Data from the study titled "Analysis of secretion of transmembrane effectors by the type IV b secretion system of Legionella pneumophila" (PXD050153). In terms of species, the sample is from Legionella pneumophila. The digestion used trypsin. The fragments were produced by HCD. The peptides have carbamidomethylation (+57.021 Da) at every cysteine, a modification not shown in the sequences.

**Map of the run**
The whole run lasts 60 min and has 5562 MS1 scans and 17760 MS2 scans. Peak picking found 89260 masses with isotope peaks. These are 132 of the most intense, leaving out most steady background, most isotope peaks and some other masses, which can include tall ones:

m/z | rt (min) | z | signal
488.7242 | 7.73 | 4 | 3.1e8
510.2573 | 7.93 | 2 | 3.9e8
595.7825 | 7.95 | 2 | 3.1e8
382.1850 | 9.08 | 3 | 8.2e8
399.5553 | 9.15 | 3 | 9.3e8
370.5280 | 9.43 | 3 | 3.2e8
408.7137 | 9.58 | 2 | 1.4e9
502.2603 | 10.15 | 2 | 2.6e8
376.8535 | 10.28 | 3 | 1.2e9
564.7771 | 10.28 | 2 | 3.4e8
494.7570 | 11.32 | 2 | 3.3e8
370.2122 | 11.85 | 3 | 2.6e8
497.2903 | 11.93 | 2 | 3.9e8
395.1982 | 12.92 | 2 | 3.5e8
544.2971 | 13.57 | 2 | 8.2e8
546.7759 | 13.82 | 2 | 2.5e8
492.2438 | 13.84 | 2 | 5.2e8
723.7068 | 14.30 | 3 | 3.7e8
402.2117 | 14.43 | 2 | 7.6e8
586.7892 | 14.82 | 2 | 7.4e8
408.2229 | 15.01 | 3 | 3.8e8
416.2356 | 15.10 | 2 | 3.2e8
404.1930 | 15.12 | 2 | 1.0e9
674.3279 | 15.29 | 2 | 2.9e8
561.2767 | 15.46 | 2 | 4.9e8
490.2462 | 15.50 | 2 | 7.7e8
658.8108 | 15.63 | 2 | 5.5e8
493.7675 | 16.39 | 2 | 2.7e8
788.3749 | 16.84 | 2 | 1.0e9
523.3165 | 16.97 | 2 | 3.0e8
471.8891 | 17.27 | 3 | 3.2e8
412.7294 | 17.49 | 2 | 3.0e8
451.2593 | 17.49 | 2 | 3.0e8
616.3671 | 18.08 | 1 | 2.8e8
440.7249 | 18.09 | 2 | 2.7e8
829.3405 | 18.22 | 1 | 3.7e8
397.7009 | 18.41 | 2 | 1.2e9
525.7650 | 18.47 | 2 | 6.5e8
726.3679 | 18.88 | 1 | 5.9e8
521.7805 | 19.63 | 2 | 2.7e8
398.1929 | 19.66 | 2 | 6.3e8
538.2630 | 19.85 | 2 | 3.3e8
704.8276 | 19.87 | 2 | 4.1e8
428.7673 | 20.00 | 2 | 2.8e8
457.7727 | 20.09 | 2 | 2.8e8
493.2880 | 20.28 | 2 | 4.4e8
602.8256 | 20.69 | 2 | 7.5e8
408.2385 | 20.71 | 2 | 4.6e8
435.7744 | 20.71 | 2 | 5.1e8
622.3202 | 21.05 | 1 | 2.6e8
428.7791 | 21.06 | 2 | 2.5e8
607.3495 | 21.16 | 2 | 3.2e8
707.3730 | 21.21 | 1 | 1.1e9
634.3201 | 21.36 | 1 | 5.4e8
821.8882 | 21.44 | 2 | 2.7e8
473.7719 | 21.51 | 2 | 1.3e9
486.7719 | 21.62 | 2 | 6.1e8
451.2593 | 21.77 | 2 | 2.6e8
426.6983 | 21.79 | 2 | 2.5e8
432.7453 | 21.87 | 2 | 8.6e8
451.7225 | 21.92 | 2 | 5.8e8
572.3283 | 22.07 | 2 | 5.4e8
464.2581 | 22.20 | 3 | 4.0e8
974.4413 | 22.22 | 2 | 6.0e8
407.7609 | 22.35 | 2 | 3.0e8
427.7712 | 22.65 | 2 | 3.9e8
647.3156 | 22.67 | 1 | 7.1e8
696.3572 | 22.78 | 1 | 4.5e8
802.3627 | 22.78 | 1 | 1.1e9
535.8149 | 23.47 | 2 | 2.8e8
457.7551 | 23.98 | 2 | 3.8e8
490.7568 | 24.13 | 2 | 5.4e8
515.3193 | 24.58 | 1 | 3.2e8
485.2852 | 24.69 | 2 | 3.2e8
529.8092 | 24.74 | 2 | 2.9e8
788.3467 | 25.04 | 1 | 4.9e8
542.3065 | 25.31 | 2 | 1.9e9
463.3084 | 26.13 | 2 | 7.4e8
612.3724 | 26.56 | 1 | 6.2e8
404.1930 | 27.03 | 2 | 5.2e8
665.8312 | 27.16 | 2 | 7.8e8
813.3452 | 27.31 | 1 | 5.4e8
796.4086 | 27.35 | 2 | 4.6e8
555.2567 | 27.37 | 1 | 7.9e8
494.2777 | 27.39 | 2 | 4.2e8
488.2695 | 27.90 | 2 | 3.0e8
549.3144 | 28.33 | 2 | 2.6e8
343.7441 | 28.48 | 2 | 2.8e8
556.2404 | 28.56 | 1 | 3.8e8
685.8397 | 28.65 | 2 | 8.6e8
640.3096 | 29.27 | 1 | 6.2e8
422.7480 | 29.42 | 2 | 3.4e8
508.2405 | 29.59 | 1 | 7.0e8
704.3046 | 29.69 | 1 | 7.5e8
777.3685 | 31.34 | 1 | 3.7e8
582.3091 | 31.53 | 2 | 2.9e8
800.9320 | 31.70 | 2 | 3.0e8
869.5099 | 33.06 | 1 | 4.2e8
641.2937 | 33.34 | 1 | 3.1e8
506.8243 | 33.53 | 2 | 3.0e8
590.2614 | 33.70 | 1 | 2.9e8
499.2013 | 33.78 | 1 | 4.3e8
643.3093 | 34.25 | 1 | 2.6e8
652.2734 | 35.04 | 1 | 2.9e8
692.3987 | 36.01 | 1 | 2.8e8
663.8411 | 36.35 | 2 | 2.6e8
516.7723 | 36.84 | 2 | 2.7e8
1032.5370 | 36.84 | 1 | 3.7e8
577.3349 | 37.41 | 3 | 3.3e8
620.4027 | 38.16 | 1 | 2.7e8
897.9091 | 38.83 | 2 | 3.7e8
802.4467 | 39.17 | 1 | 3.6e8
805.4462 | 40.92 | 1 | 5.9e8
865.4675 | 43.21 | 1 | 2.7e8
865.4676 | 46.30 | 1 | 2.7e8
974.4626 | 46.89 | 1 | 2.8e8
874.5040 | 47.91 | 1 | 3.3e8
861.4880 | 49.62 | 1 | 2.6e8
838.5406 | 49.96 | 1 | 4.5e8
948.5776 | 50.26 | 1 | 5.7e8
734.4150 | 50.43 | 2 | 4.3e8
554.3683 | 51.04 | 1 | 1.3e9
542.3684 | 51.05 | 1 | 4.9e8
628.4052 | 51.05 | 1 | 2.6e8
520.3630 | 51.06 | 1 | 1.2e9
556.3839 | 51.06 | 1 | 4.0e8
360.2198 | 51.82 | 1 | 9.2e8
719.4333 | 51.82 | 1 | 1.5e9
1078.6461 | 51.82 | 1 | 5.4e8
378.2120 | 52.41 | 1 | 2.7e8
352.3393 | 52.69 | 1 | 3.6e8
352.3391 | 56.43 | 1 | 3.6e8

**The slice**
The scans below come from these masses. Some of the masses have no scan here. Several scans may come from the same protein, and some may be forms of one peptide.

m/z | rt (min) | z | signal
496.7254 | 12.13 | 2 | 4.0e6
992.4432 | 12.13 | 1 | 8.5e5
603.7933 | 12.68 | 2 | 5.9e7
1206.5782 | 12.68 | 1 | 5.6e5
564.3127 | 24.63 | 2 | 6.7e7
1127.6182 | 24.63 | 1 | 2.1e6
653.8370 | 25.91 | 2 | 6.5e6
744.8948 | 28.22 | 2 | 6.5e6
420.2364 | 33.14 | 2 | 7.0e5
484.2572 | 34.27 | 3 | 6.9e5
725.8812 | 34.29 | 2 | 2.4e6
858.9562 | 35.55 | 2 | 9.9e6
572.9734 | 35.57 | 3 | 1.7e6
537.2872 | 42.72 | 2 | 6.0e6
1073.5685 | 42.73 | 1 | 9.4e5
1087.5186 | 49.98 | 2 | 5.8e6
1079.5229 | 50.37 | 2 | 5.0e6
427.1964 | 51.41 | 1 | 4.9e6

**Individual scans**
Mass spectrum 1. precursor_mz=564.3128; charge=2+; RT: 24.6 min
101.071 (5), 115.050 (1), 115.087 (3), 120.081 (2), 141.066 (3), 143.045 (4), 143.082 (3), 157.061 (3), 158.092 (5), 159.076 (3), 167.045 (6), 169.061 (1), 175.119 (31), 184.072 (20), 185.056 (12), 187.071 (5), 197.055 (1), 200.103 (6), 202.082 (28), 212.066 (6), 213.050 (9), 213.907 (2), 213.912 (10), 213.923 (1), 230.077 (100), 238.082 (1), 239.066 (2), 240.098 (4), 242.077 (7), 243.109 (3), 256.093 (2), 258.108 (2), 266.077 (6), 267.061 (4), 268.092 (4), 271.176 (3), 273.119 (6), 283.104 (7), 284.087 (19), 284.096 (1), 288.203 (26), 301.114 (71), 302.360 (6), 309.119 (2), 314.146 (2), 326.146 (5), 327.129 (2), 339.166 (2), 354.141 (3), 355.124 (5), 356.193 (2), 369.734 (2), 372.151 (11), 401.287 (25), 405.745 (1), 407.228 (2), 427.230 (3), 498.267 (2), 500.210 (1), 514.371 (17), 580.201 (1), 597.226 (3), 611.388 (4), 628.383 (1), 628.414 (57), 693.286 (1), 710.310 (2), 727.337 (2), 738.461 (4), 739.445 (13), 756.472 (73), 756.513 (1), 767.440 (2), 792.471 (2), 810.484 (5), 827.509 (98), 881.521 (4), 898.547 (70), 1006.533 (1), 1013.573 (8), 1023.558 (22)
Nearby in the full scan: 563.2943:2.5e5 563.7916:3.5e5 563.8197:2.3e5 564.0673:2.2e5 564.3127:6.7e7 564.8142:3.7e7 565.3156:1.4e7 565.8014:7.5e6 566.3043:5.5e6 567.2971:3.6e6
Annotation:
175.119,y1 +R
288.203,y2 +L
401.287,y3 +I
514.371,y4 +L
628.414,y5 +N
756.472,y6 +Q
827.509,y7 +A
898.547,y8 +A
1013.573,y9 +D
230.077,b2 +ND
301.114,b3 +A
372.151,b4 +A
500.210,b5 +Q
727.337,b7 +NL
158.092,y1-NH3
271.176,y2-NH3
611.388,y5-NH3
739.445,y6-NH3
810.484,y7-NH3
405.745,y7-NH3++
881.521,y8-NH3
212.066,b2-H2O
213.050,b2-NH3
283.104,b3-H2O
284.087,b3-NH3
354.141,b4-H2O
355.124,b4-NH3
597.226,b6-NH3
710.310,b7-NH3
202.082,a2
273.119,a3
115.087,AA-CO internal
143.082,AA internal
159.076,DA-CO internal
187.071,DA internal
200.103,AQ internal
243.109,QN internal
258.108,DAA internal
314.146,AQN internal
356.193,QNL internal
427.230,AQNL internal
101.071,immonium Q
Plausible peptides:
* NDAAQNLILR - high
Source protein: Outer membrane protein TolC (lpg0699, Q5ZXN2)

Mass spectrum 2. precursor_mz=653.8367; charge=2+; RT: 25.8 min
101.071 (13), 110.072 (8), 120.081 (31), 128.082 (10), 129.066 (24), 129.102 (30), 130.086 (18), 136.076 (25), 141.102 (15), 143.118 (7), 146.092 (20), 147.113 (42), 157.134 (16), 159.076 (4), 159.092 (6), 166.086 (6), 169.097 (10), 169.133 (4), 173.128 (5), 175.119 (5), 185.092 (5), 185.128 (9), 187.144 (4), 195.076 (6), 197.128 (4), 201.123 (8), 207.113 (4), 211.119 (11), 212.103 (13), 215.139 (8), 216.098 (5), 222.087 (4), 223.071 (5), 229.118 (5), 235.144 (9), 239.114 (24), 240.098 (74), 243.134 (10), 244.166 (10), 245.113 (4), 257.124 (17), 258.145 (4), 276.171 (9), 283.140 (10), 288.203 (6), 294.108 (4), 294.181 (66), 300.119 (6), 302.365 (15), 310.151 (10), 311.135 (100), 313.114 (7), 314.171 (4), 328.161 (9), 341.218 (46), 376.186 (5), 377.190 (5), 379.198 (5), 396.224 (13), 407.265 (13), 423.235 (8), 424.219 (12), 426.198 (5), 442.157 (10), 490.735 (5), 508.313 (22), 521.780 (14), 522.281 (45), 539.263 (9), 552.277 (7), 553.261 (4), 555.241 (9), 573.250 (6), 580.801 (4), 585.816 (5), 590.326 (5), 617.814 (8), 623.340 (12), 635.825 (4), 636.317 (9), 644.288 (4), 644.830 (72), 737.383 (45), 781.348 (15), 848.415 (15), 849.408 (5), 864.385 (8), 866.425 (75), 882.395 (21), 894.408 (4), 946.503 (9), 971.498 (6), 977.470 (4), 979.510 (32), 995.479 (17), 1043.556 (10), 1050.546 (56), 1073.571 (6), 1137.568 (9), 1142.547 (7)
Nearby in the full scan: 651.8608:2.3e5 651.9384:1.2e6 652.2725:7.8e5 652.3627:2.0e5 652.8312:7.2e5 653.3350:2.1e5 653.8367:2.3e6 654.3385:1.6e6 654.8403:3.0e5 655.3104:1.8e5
Annotation:
147.113,y1 +K
294.181,y2 +F
407.265,y3 +I
508.313,y4 +T
623.340,y5 +D
737.383,y6 +N
866.425,y7 +E
979.510,y8 +L
1050.546,y9 +A
257.124,b2 +QQ
328.161,b3 +A
129.102,y1-H2O
130.086,y1-NH3
276.171,y2-H2O
848.415,y7-H2O
580.801,y10-H2O++
239.114,b2-H2O
240.098,b2-NH3
310.151,b3-H2O
311.135,b3-NH3
423.235,b4-H2O
424.219,b4-NH3
552.277,b5-H2O
553.261,b5-NH3
781.348,b7-H2O
882.395,b8-H2O
995.479,b9-H2O
1142.547,b10-H2O
101.071,a1
644.830,prec-H2O++
157.134,AL-CO internal
185.128,AL internal
187.144,TI-CO internal
197.128,TI-H2O internal
215.139,TI internal
243.134,LE internal
314.171,ALE internal
120.081,immonium F
Plausible peptides:
* QQALENDTIFK - high
Source protein: Outer membrane protein TolC (lpg0699, Q5ZXN2)

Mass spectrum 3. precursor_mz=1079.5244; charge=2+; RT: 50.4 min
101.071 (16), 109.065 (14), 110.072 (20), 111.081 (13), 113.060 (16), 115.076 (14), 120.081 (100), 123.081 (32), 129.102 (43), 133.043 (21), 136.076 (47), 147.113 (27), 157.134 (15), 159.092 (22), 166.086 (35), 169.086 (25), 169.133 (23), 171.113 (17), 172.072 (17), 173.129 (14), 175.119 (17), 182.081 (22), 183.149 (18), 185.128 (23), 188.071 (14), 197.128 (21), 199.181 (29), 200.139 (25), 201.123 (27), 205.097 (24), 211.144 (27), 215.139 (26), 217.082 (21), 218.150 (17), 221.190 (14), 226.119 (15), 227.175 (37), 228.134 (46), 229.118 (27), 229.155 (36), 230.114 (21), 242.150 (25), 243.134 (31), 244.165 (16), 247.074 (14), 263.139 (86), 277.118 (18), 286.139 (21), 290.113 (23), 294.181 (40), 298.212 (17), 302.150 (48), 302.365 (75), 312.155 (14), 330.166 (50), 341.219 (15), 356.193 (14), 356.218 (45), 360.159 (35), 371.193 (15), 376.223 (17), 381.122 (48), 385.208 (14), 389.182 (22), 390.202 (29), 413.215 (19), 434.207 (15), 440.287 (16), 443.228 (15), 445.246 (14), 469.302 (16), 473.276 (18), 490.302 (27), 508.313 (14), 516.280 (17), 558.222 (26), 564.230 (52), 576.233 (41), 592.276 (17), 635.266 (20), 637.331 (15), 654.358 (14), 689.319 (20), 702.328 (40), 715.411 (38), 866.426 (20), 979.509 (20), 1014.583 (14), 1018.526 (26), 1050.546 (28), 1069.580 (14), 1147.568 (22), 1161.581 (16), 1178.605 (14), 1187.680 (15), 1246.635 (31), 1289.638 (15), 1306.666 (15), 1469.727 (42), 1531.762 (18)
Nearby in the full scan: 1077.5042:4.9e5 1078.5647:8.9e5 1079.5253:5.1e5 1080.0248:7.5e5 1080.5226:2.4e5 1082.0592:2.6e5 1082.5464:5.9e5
Relative to scan 2, the neutral mass is about 851.38 Da heavier. The peaks in common include that scan's y1, y2, y4, y7, y8 and y9.
Annotation:
147.113,y1 +K
294.181,y2 +F
508.313,y4 +TI
866.426,y7 +END
979.509,y8 +L
1050.546,y9 +A
1178.605,y10 +Q
1306.666,y11 +Q
1469.727,y12 +Y
217.082,b2 +TD
330.166,b3 +L
576.233,b5 +MD
689.319,b6 +I
129.102,y1-H2O
490.302,y4-H2O
1161.581,y10-NH3
1289.638,y11-NH3
312.155,b3-H2O
558.222,b5-H2O
360.159,DLM internal
101.071,immonium Q
120.081,immonium F
136.076,immonium Y
Plausible peptides:
* TDLMDIYQQALENDTIFK - high
Source protein: Outer membrane protein TolC (lpg0699, Q5ZXN2)

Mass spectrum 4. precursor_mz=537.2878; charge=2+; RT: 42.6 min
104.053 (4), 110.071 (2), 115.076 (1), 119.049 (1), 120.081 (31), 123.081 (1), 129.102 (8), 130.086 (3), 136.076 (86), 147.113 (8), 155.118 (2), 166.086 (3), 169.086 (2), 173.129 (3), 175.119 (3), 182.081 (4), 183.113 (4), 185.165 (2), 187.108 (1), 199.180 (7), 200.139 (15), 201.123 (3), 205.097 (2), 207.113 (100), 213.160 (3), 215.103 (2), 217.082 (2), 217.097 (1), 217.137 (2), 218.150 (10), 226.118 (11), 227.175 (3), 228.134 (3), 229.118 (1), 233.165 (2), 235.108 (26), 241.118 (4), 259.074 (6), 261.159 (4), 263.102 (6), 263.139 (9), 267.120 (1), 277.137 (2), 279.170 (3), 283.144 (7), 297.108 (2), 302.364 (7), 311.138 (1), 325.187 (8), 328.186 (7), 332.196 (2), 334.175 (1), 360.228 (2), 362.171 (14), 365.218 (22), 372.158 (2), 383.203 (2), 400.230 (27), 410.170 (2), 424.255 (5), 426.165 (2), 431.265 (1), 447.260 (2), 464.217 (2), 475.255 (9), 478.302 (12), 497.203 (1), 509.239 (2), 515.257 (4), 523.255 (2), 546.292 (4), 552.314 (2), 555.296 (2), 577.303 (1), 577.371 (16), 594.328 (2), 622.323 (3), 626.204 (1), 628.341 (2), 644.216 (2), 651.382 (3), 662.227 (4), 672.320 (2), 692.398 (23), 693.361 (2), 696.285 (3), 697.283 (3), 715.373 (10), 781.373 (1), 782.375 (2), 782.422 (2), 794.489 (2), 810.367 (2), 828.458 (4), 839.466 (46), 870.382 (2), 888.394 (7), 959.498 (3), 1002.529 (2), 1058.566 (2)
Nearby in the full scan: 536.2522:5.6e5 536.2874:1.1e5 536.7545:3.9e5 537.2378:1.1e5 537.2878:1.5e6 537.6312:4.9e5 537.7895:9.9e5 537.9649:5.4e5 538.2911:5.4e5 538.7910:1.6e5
Annotation:
147.113,y1 +K
218.150,y2 +A
365.218,y3 +F
478.302,y4 +L
577.371,y5 +V
692.398,y6 +D
839.466,y7 +F
1002.529,y8 +Y
235.108,b2 +AY
497.203,b4 +FD
129.102,y1-H2O
130.086,y1-NH3
200.139,y2-H2O
201.123,y2-NH3
217.097,b2-H2O
207.113,a2
185.165,VL-CO internal
187.108,DV-CO internal
213.160,VL internal
215.103,DV internal
233.165,LF-CO internal
261.159,LF internal
263.102,FD internal
283.144,YF-CO internal
311.138,YF internal
328.186,DVL internal
332.196,LFA internal
360.228,VLF internal
362.171,FDV internal
426.165,YFD internal
431.265,VLFA internal
475.255,FDVL internal
120.081,immonium F
136.076,immonium Y
Plausible peptides:
* AYFDVLFAK - high
Source protein: Outer membrane protein TolC (lpg0699, Q5ZXN2)
Apparently also in the isolation window: NLPQVVMISIDPQR, charge 3, m/z 537.30; its peaks: y1 175.119, b2 228.134, b3 325.187, y3 400.230, y4 515.257, b5 552.314, y5 628.341, b6 651.382, y6 715.373, b7 782.422, y7 828.458, y8 959.498, y9 1058.566

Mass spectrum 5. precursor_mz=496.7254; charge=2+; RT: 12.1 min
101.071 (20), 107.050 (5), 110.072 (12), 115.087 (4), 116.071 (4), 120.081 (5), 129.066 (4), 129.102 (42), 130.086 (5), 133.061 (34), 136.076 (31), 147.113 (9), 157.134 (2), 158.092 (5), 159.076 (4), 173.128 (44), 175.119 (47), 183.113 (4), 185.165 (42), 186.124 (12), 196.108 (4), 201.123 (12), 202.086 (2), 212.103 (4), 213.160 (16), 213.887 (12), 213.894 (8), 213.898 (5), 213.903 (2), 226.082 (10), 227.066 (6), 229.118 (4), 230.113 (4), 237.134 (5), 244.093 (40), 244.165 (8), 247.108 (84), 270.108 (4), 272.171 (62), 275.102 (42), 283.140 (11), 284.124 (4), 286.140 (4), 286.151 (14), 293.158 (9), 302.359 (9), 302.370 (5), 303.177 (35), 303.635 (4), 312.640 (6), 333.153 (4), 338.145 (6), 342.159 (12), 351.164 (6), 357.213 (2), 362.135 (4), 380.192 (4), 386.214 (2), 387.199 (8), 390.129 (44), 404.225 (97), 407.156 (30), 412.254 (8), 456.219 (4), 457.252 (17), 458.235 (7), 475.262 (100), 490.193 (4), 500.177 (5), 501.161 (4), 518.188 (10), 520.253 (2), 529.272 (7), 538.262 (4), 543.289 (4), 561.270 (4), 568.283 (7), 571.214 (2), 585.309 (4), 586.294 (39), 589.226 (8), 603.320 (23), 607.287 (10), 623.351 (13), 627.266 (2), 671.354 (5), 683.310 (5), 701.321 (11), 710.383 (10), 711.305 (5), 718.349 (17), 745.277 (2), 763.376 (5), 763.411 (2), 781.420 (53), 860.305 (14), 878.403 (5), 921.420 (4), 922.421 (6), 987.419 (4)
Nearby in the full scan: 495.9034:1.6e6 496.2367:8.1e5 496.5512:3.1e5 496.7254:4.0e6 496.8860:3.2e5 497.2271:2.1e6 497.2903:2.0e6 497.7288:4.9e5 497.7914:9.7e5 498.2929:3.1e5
Annotation:
175.119,y1 +R
303.177,y2 +Q
404.225,y3 +T
475.262,y4 +A
603.320,y5 +Q
718.349,y6 +D
275.102,b2 +(-17.03)-QY
390.129,b3 +D
518.188,b4 +Q
589.226,b5 +A
158.092,y1-NH3
286.151,y2-NH3
386.214,y3-H2O
387.199,y3-NH3
457.252,y4-H2O
458.235,y4-NH3
585.309,y5-H2O
586.294,y5-NH3
293.158,y5-H2O++
701.321,y6-NH3
351.164,y6-NH3++
500.177,b4-H2O
501.161,b4-NH3
571.214,b5-H2O
247.108,a2
362.135,a3
490.193,a4
212.103,TQ-H2O internal
230.113,TQ internal
244.093,DQ internal
407.156,YDQ internal
101.071,immonium Q
136.076,immonium Y
Plausible peptides:
* (-17.03)-QYDQATQR - high
Source protein: Outer membrane protein TolC (lpg0699, Q5ZXN2)
Apparently also in the isolation window: VIASPNPAPK, charge 2, m/z 497.29; its peaks: y1 147.113, b2 213.160, y2 244.165, y4 412.254, y6 623.351, y7 710.383, y8 781.420

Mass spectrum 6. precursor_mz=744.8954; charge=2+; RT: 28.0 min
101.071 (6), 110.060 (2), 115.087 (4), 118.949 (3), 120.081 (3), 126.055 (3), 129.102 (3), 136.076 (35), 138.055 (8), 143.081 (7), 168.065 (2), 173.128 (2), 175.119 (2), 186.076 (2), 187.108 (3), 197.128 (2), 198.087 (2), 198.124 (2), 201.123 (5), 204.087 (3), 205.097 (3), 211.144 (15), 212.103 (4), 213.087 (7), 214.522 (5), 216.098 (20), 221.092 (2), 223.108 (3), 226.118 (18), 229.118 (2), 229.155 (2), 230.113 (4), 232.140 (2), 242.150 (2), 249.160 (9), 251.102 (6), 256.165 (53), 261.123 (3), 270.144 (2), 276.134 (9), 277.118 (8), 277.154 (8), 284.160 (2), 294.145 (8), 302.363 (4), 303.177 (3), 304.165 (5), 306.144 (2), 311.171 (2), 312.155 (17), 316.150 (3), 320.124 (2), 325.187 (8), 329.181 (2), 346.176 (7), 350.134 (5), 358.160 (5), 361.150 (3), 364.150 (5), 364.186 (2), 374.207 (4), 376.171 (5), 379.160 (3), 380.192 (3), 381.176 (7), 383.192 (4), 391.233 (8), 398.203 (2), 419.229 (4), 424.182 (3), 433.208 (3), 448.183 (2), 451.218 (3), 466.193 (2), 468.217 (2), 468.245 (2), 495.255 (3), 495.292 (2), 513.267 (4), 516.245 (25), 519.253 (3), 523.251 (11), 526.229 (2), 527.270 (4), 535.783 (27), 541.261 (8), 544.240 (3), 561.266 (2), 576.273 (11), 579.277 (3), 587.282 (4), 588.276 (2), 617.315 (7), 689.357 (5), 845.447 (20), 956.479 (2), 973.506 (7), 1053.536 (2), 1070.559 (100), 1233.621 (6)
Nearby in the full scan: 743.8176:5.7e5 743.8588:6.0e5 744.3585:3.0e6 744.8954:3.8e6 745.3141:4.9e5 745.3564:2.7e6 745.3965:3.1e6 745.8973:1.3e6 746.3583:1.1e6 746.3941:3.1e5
Annotation:
175.119,y1 +R
232.140,y2 +G
303.177,y3 +A
519.253,y5 +SQ(+0.98)
576.273,y6 +G
689.357,y7 +L
845.447,y9 +VG
973.506,y10 +Q
1070.559,y11 +P
535.783,y11++
1233.621,y12 +Y
617.315,y12++
143.081,b2 +AA
256.165,b3 +L
419.229,b4 +Y
956.479,y10-NH3
1053.536,y11-NH3
527.270,y11-NH3++
115.087,a2
391.233,a4
198.124,PQ-CO internal
226.118,PQ internal
249.160,LY-CO internal
261.123,YP internal
277.154,LY internal
325.187,PQV internal
374.207,LYP internal
495.292,PQVGL internal
101.071,immonium Q
136.076,immonium Y
Plausible peptides:
* AALYPQVGLGSQ(+0.98)AGR - fairly high
Source protein: Outer membrane protein TolC (lpg0699, Q5ZXN2)

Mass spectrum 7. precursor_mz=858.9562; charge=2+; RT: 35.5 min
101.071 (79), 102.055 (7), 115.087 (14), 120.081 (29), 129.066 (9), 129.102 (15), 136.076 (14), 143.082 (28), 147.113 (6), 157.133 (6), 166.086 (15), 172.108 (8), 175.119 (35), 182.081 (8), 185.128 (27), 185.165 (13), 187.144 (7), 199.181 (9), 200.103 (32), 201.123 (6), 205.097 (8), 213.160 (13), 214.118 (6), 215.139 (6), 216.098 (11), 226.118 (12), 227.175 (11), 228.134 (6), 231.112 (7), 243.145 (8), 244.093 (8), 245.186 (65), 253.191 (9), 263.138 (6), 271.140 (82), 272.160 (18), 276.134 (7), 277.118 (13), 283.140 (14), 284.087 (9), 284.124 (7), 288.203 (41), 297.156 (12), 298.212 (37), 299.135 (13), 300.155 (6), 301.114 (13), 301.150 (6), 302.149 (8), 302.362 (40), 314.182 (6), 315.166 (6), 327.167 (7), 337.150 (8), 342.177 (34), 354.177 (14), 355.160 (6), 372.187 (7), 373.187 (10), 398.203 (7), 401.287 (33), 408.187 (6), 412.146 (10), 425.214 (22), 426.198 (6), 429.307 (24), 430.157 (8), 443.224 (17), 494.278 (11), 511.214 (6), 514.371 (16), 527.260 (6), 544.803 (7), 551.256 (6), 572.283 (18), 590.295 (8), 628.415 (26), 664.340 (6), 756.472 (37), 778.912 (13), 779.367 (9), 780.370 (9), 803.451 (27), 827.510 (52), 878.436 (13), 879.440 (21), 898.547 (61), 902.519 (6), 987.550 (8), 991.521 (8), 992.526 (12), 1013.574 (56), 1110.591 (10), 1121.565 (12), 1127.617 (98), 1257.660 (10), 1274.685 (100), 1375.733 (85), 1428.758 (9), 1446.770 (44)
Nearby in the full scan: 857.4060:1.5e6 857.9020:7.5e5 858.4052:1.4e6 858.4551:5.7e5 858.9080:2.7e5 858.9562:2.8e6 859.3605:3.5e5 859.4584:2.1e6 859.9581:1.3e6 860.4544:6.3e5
Relative to scan 1, the neutral mass is about 589.29 Da heavier. Recurring here: scan 1's y2, y3, y4, y5, y6, y7, y8 and y9.
Annotation:
175.119,y1 +R
288.203,y2 +L
401.287,y3 +I
514.371,y4 +L
628.415,y5 +N
756.472,y6 +Q
827.510,y7 +A
898.547,y8 +A
1013.574,y9 +D
1127.617,y10 +N
1274.685,y11 +F
1375.733,y12 +T
1446.770,y13 +A
143.082,b2 +AA
271.140,b3 +Q
342.177,b4 +A
443.224,b5 +T
590.295,b6 +F
1110.591,y10-NH3
1257.660,y11-NH3
1428.758,y13-H2O
778.912,y14-H2O++
425.214,b5-H2O
426.198,b5-NH3
572.283,b6-H2O
115.087,a2
243.145,a3
314.182,a4
172.108,AQ-CO internal
199.181,LI-CO internal
200.103,AQ internal
227.175,LI internal
228.134,NL internal
283.140,QAT-H2O internal
301.114,NDA internal
301.150,QAT internal
372.187,AQAT internal
101.071,immonium Q
120.081,immonium F
Plausible peptides:
* AAQATFNDAAQNLILR - high
Source protein: Outer membrane protein TolC (lpg0699, Q5ZXN2)

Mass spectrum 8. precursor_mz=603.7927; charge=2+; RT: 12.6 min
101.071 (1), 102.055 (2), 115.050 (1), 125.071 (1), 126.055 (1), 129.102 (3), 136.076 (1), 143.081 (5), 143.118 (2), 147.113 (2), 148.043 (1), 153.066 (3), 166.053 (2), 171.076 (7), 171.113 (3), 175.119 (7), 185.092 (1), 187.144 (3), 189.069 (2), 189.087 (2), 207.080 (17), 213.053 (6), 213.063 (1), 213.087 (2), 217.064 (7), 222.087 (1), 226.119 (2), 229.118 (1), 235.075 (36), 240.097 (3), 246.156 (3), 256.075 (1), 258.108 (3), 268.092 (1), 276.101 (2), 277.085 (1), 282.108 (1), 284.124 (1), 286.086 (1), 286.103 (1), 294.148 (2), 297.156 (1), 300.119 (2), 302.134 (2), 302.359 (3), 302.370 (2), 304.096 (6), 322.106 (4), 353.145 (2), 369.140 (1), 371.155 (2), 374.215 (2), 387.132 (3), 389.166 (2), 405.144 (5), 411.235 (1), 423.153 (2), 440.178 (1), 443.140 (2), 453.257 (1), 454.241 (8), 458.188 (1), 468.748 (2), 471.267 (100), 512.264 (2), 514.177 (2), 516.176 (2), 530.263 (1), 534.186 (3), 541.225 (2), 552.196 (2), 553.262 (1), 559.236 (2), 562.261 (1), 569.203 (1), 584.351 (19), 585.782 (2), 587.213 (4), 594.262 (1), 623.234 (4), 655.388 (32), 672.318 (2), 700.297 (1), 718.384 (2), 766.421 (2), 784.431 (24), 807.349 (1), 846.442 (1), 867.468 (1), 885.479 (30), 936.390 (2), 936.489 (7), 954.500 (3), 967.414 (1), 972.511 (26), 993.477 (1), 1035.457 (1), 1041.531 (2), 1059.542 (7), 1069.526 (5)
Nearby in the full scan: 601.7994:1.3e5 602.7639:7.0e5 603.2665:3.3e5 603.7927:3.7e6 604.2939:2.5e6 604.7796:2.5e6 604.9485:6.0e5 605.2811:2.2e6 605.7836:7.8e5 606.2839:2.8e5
Annotation:
175.119,y1 +R
246.156,y2 +A
374.215,y3 +Q
471.267,y4 +P
584.351,y5 +I
655.388,y6 +A
784.431,y7 +E
885.479,y8 +T
972.511,y9 +S
1059.542,y10 +S
235.075,b2 +M(+15.99)S
322.106,b3 +S
423.153,b4 +T
552.196,b5 +E
623.234,b6 +A
453.257,y4-H2O
454.241,y4-NH3
766.421,y7-H2O
867.468,y8-H2O
954.500,y9-H2O
1041.531,y10-H2O
171.076,b2-CH4SO
217.064,b2-H2O
258.108,b3-CH4SO
304.096,b3-H2O
405.144,b4-H2O
534.186,b5-H2O
559.236,b6-CH4SO
672.318,b7-CH4SO
207.080,a2
189.087,ST internal
226.119,PQ internal
284.124,TEA-H2O internal
297.156,PQA internal
302.134,TEA internal
389.166,STEA internal
101.071,immonium Q
102.055,immonium E
Plausible peptides:
* M(+15.99)SSTEAIPQAR - high
Source protein: Outer membrane protein TolC (lpg0699, Q5ZXN2)

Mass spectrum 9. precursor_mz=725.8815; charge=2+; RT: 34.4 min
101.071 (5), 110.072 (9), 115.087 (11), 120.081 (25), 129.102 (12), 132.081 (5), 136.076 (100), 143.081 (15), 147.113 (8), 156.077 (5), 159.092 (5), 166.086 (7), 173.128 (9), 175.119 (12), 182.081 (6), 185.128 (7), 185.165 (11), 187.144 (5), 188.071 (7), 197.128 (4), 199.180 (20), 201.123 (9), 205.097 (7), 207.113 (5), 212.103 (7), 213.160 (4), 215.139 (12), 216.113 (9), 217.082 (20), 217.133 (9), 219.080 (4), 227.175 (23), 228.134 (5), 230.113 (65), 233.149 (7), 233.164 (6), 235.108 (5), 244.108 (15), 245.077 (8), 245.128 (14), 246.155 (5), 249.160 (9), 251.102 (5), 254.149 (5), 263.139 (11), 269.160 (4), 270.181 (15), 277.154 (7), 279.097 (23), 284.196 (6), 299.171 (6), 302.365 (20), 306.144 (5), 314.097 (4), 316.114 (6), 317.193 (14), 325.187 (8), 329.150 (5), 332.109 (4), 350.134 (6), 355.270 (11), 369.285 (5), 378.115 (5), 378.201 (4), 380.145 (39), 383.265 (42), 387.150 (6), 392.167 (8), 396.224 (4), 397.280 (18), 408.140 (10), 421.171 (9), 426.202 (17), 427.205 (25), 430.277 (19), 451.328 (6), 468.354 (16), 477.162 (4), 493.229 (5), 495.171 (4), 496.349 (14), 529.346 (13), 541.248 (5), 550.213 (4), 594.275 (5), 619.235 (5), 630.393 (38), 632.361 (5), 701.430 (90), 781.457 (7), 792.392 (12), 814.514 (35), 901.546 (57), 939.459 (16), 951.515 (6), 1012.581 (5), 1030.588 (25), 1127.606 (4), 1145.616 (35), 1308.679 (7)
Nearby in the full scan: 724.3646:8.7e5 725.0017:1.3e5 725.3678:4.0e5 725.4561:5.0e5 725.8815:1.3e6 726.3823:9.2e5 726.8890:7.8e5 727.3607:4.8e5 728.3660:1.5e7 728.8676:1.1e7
Annotation:
175.119,y1 +R
246.155,y2 +A
317.193,y3 +A
430.277,y4 +I
529.346,y5 +V
630.393,y6 +T
701.430,y7 +A
814.514,y8 +I
901.546,y9 +S
1030.588,y10 +Q(+0.98)
1145.616,y11 +D
1308.679,y12 +Y
143.081,b2 +AA
306.144,b3 +Y
421.171,b4 +D
550.213,b5 +Q(+0.98)
1012.581,y10-H2O
1127.606,y11-H2O
619.235,b6-H2O
115.087,a2
284.196,VIA internal
314.097,DQ(+0.98)S-H2O internal
332.109,DQ(+0.98)S internal
350.134,AYD internal
408.140,YDQ(+0.98) internal
495.171,YDQ(+0.98)S internal
136.076,immonium Y
Plausible peptides:
* AAYDQ(+0.98)SIATVIAAR - high
Source protein: Outer membrane protein TolC (lpg0699, Q5ZXN2)

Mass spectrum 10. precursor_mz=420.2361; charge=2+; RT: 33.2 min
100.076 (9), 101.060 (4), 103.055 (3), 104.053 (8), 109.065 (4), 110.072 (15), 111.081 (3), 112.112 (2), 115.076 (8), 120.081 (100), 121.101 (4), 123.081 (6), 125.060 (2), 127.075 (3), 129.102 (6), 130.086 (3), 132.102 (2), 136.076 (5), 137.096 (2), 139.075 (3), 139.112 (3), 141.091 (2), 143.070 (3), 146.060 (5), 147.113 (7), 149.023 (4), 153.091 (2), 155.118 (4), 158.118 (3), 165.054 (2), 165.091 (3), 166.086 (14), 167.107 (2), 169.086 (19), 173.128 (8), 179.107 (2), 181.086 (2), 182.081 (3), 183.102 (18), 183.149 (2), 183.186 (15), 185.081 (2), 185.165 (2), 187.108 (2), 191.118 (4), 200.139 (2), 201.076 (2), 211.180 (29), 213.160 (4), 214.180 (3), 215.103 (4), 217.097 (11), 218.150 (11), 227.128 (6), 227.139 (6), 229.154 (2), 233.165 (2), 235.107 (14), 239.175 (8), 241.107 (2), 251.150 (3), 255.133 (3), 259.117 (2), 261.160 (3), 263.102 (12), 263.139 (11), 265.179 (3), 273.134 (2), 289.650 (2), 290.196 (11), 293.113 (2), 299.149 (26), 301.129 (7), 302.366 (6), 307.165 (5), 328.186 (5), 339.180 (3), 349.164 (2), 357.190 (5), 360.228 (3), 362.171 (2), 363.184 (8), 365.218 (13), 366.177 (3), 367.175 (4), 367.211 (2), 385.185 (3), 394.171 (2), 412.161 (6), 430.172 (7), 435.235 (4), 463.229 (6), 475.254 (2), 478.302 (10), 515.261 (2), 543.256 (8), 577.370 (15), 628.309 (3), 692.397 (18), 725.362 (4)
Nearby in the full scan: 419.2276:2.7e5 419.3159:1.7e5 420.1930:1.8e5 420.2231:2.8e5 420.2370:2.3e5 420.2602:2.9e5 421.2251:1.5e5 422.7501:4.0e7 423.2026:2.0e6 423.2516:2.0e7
Compared with scan 4, the neutral mass is about 234.10 Da lighter. Recurring here: that scan's y1, y2, y3, y4, y5 and y6. Shifted by that mass: scan 4's b4 to 263.102 (b2 here).
Annotation:
147.113,y1 +K
218.150,y2 +A
365.218,y3 +F
478.302,y4 +L
577.370,y5 +V
692.397,y6 +D
263.102,b2 +FD
362.171,b3 +V
475.254,b4 +L
129.102,y1-H2O
130.086,y1-NH3
200.139,y2-H2O
235.107,a2
328.186,DVL internal
360.228,VLF internal
120.081,immonium F
Plausible peptides:
* FDVLFAK - high
Source protein: Outer membrane protein TolC (lpg0699, Q5ZXN2)

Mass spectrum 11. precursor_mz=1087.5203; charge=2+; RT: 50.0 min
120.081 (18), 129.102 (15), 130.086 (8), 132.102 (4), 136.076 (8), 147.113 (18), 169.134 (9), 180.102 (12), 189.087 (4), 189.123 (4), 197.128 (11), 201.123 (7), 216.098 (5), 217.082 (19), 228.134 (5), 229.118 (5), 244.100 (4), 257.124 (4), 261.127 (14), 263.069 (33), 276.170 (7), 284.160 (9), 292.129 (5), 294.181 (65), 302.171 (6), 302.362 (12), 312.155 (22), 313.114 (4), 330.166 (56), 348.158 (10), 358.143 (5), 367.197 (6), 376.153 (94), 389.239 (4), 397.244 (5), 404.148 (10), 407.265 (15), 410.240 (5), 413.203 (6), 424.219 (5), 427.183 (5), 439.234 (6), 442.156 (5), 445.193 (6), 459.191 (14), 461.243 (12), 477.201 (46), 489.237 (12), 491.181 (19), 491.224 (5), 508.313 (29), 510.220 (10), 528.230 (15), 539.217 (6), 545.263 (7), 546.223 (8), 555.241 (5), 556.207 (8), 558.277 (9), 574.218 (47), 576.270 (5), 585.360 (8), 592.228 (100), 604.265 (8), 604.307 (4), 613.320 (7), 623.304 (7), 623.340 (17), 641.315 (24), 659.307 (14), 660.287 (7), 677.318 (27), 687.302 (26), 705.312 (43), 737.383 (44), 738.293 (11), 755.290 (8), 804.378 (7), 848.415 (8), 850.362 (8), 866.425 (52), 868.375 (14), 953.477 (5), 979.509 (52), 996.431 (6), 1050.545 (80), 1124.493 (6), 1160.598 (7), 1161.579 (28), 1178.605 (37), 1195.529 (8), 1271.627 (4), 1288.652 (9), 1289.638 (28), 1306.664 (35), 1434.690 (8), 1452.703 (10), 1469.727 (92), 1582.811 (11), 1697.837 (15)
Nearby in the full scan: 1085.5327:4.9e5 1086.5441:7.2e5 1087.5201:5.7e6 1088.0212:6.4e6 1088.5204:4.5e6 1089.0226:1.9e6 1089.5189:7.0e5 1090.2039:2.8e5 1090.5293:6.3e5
Against scan 3, this peptide measures about 15.99 Da heavier. Shared peaks include that scan's y2, y4, y7, y8, y9, y10, y11 and y12. Shifted by that mass: that scan's b5 to 592.228, b6 to 705.312.
Annotation:
147.113,y1 +K
294.181,y2 +F
407.265,y3 +I
508.313,y4 +T
623.340,y5 +D
737.383,y6 +N
866.425,y7 +E
979.509,y8 +L
1050.545,y9 +A
1178.605,y10 +Q
1306.664,y11 +Q
1469.727,y12 +Y
1582.811,y13 +I
1697.837,y14 +D
217.082,b2 +TD
330.166,b3 +L
477.201,b4 +M(+15.99)
592.228,b5 +D
705.312,b6 +I
868.375,b7 +Y
996.431,b8 +Q
1124.493,b9 +Q
1195.529,b10 +A
129.102,y1-H2O
130.086,y1-NH3
276.170,y2-H2O
848.415,y7-H2O
1160.598,y10-H2O
1161.579,y10-NH3
1288.652,y11-H2O
1289.638,y11-NH3
1452.703,y12-NH3
312.155,b3-H2O
413.203,b4-CH4SO
459.191,b4-H2O
528.230,b5-CH4SO
574.218,b5-H2O
641.315,b6-CH4SO
687.302,b6-H2O
804.378,b7-CH4SO
850.362,b7-H2O
189.087,a2
302.171,a3
677.318,a6
201.123,DL-CO internal
229.118,DL internal
257.124,QQ internal
261.127,LM(+15.99) internal
263.069,M(+15.99)D internal
292.129,YQ internal
376.153,DLM(+15.99) internal
489.237,LM(+15.99)DI internal
491.181,DLM(+15.99)D internal
491.224,YQQA internal
539.217,M(+15.99)DIY internal
120.081,immonium F
136.076,immonium Y
Plausible peptides:
* TDLM(+15.99)DIYQQALENDTIFK - high
Source protein: Outer membrane protein TolC (lpg0699, Q5ZXN2)

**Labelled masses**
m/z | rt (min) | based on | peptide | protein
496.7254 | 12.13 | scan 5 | (-17.03)-QYDQATQR | Outer membrane protein TolC (Q5ZXN2)
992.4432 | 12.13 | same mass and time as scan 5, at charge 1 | (-17.03)-QYDQATQR | Outer membrane protein TolC (Q5ZXN2)
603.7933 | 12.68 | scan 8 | M(+15.99)SSTEAIPQAR | Outer membrane protein TolC (Q5ZXN2)
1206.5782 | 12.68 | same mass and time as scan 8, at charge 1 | M(+15.99)SSTEAIPQAR | Outer membrane protein TolC (Q5ZXN2)
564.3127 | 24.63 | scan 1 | NDAAQNLILR | Outer membrane protein TolC (Q5ZXN2)
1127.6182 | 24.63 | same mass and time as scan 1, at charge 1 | NDAAQNLILR | Outer membrane protein TolC (Q5ZXN2)
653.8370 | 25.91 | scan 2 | QQALENDTIFK | Outer membrane protein TolC (Q5ZXN2)
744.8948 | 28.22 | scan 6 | AALYPQVGLGSQ(+0.98)AGR | Outer membrane protein TolC (Q5ZXN2)
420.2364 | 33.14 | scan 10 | FDVLFAK | Outer membrane protein TolC (Q5ZXN2)
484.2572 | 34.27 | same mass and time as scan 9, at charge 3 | AAYDQ(+0.98)SIATVIAAR | Outer membrane protein TolC (Q5ZXN2)
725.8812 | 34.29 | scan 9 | AAYDQ(+0.98)SIATVIAAR | Outer membrane protein TolC (Q5ZXN2)
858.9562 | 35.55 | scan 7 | AAQATFNDAAQNLILR | Outer membrane protein TolC (Q5ZXN2)
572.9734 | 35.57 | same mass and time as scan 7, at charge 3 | AAQATFNDAAQNLILR | Outer membrane protein TolC (Q5ZXN2)
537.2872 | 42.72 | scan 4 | AYFDVLFAK | Outer membrane protein TolC (Q5ZXN2)
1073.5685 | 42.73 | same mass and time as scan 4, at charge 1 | AYFDVLFAK | Outer membrane protein TolC (Q5ZXN2)
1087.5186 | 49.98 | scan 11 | TDLM(+15.99)DIYQQALENDTIFK | Outer membrane protein TolC (Q5ZXN2)
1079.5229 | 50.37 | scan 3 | TDLMDIYQQALENDTIFK | Outer membrane protein TolC (Q5ZXN2)
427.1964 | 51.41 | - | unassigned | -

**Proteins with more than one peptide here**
- Scans 1, 2, 3, 4, 5, 6, 7, 8, 9, 10 and 11: 10 peptides of Outer membrane protein TolC (lpg0699, Q5ZXN2). These scans cover residues 21-38, 45-70, 117-132, 136-144, 160-167 and 183-196 of its 455 residues.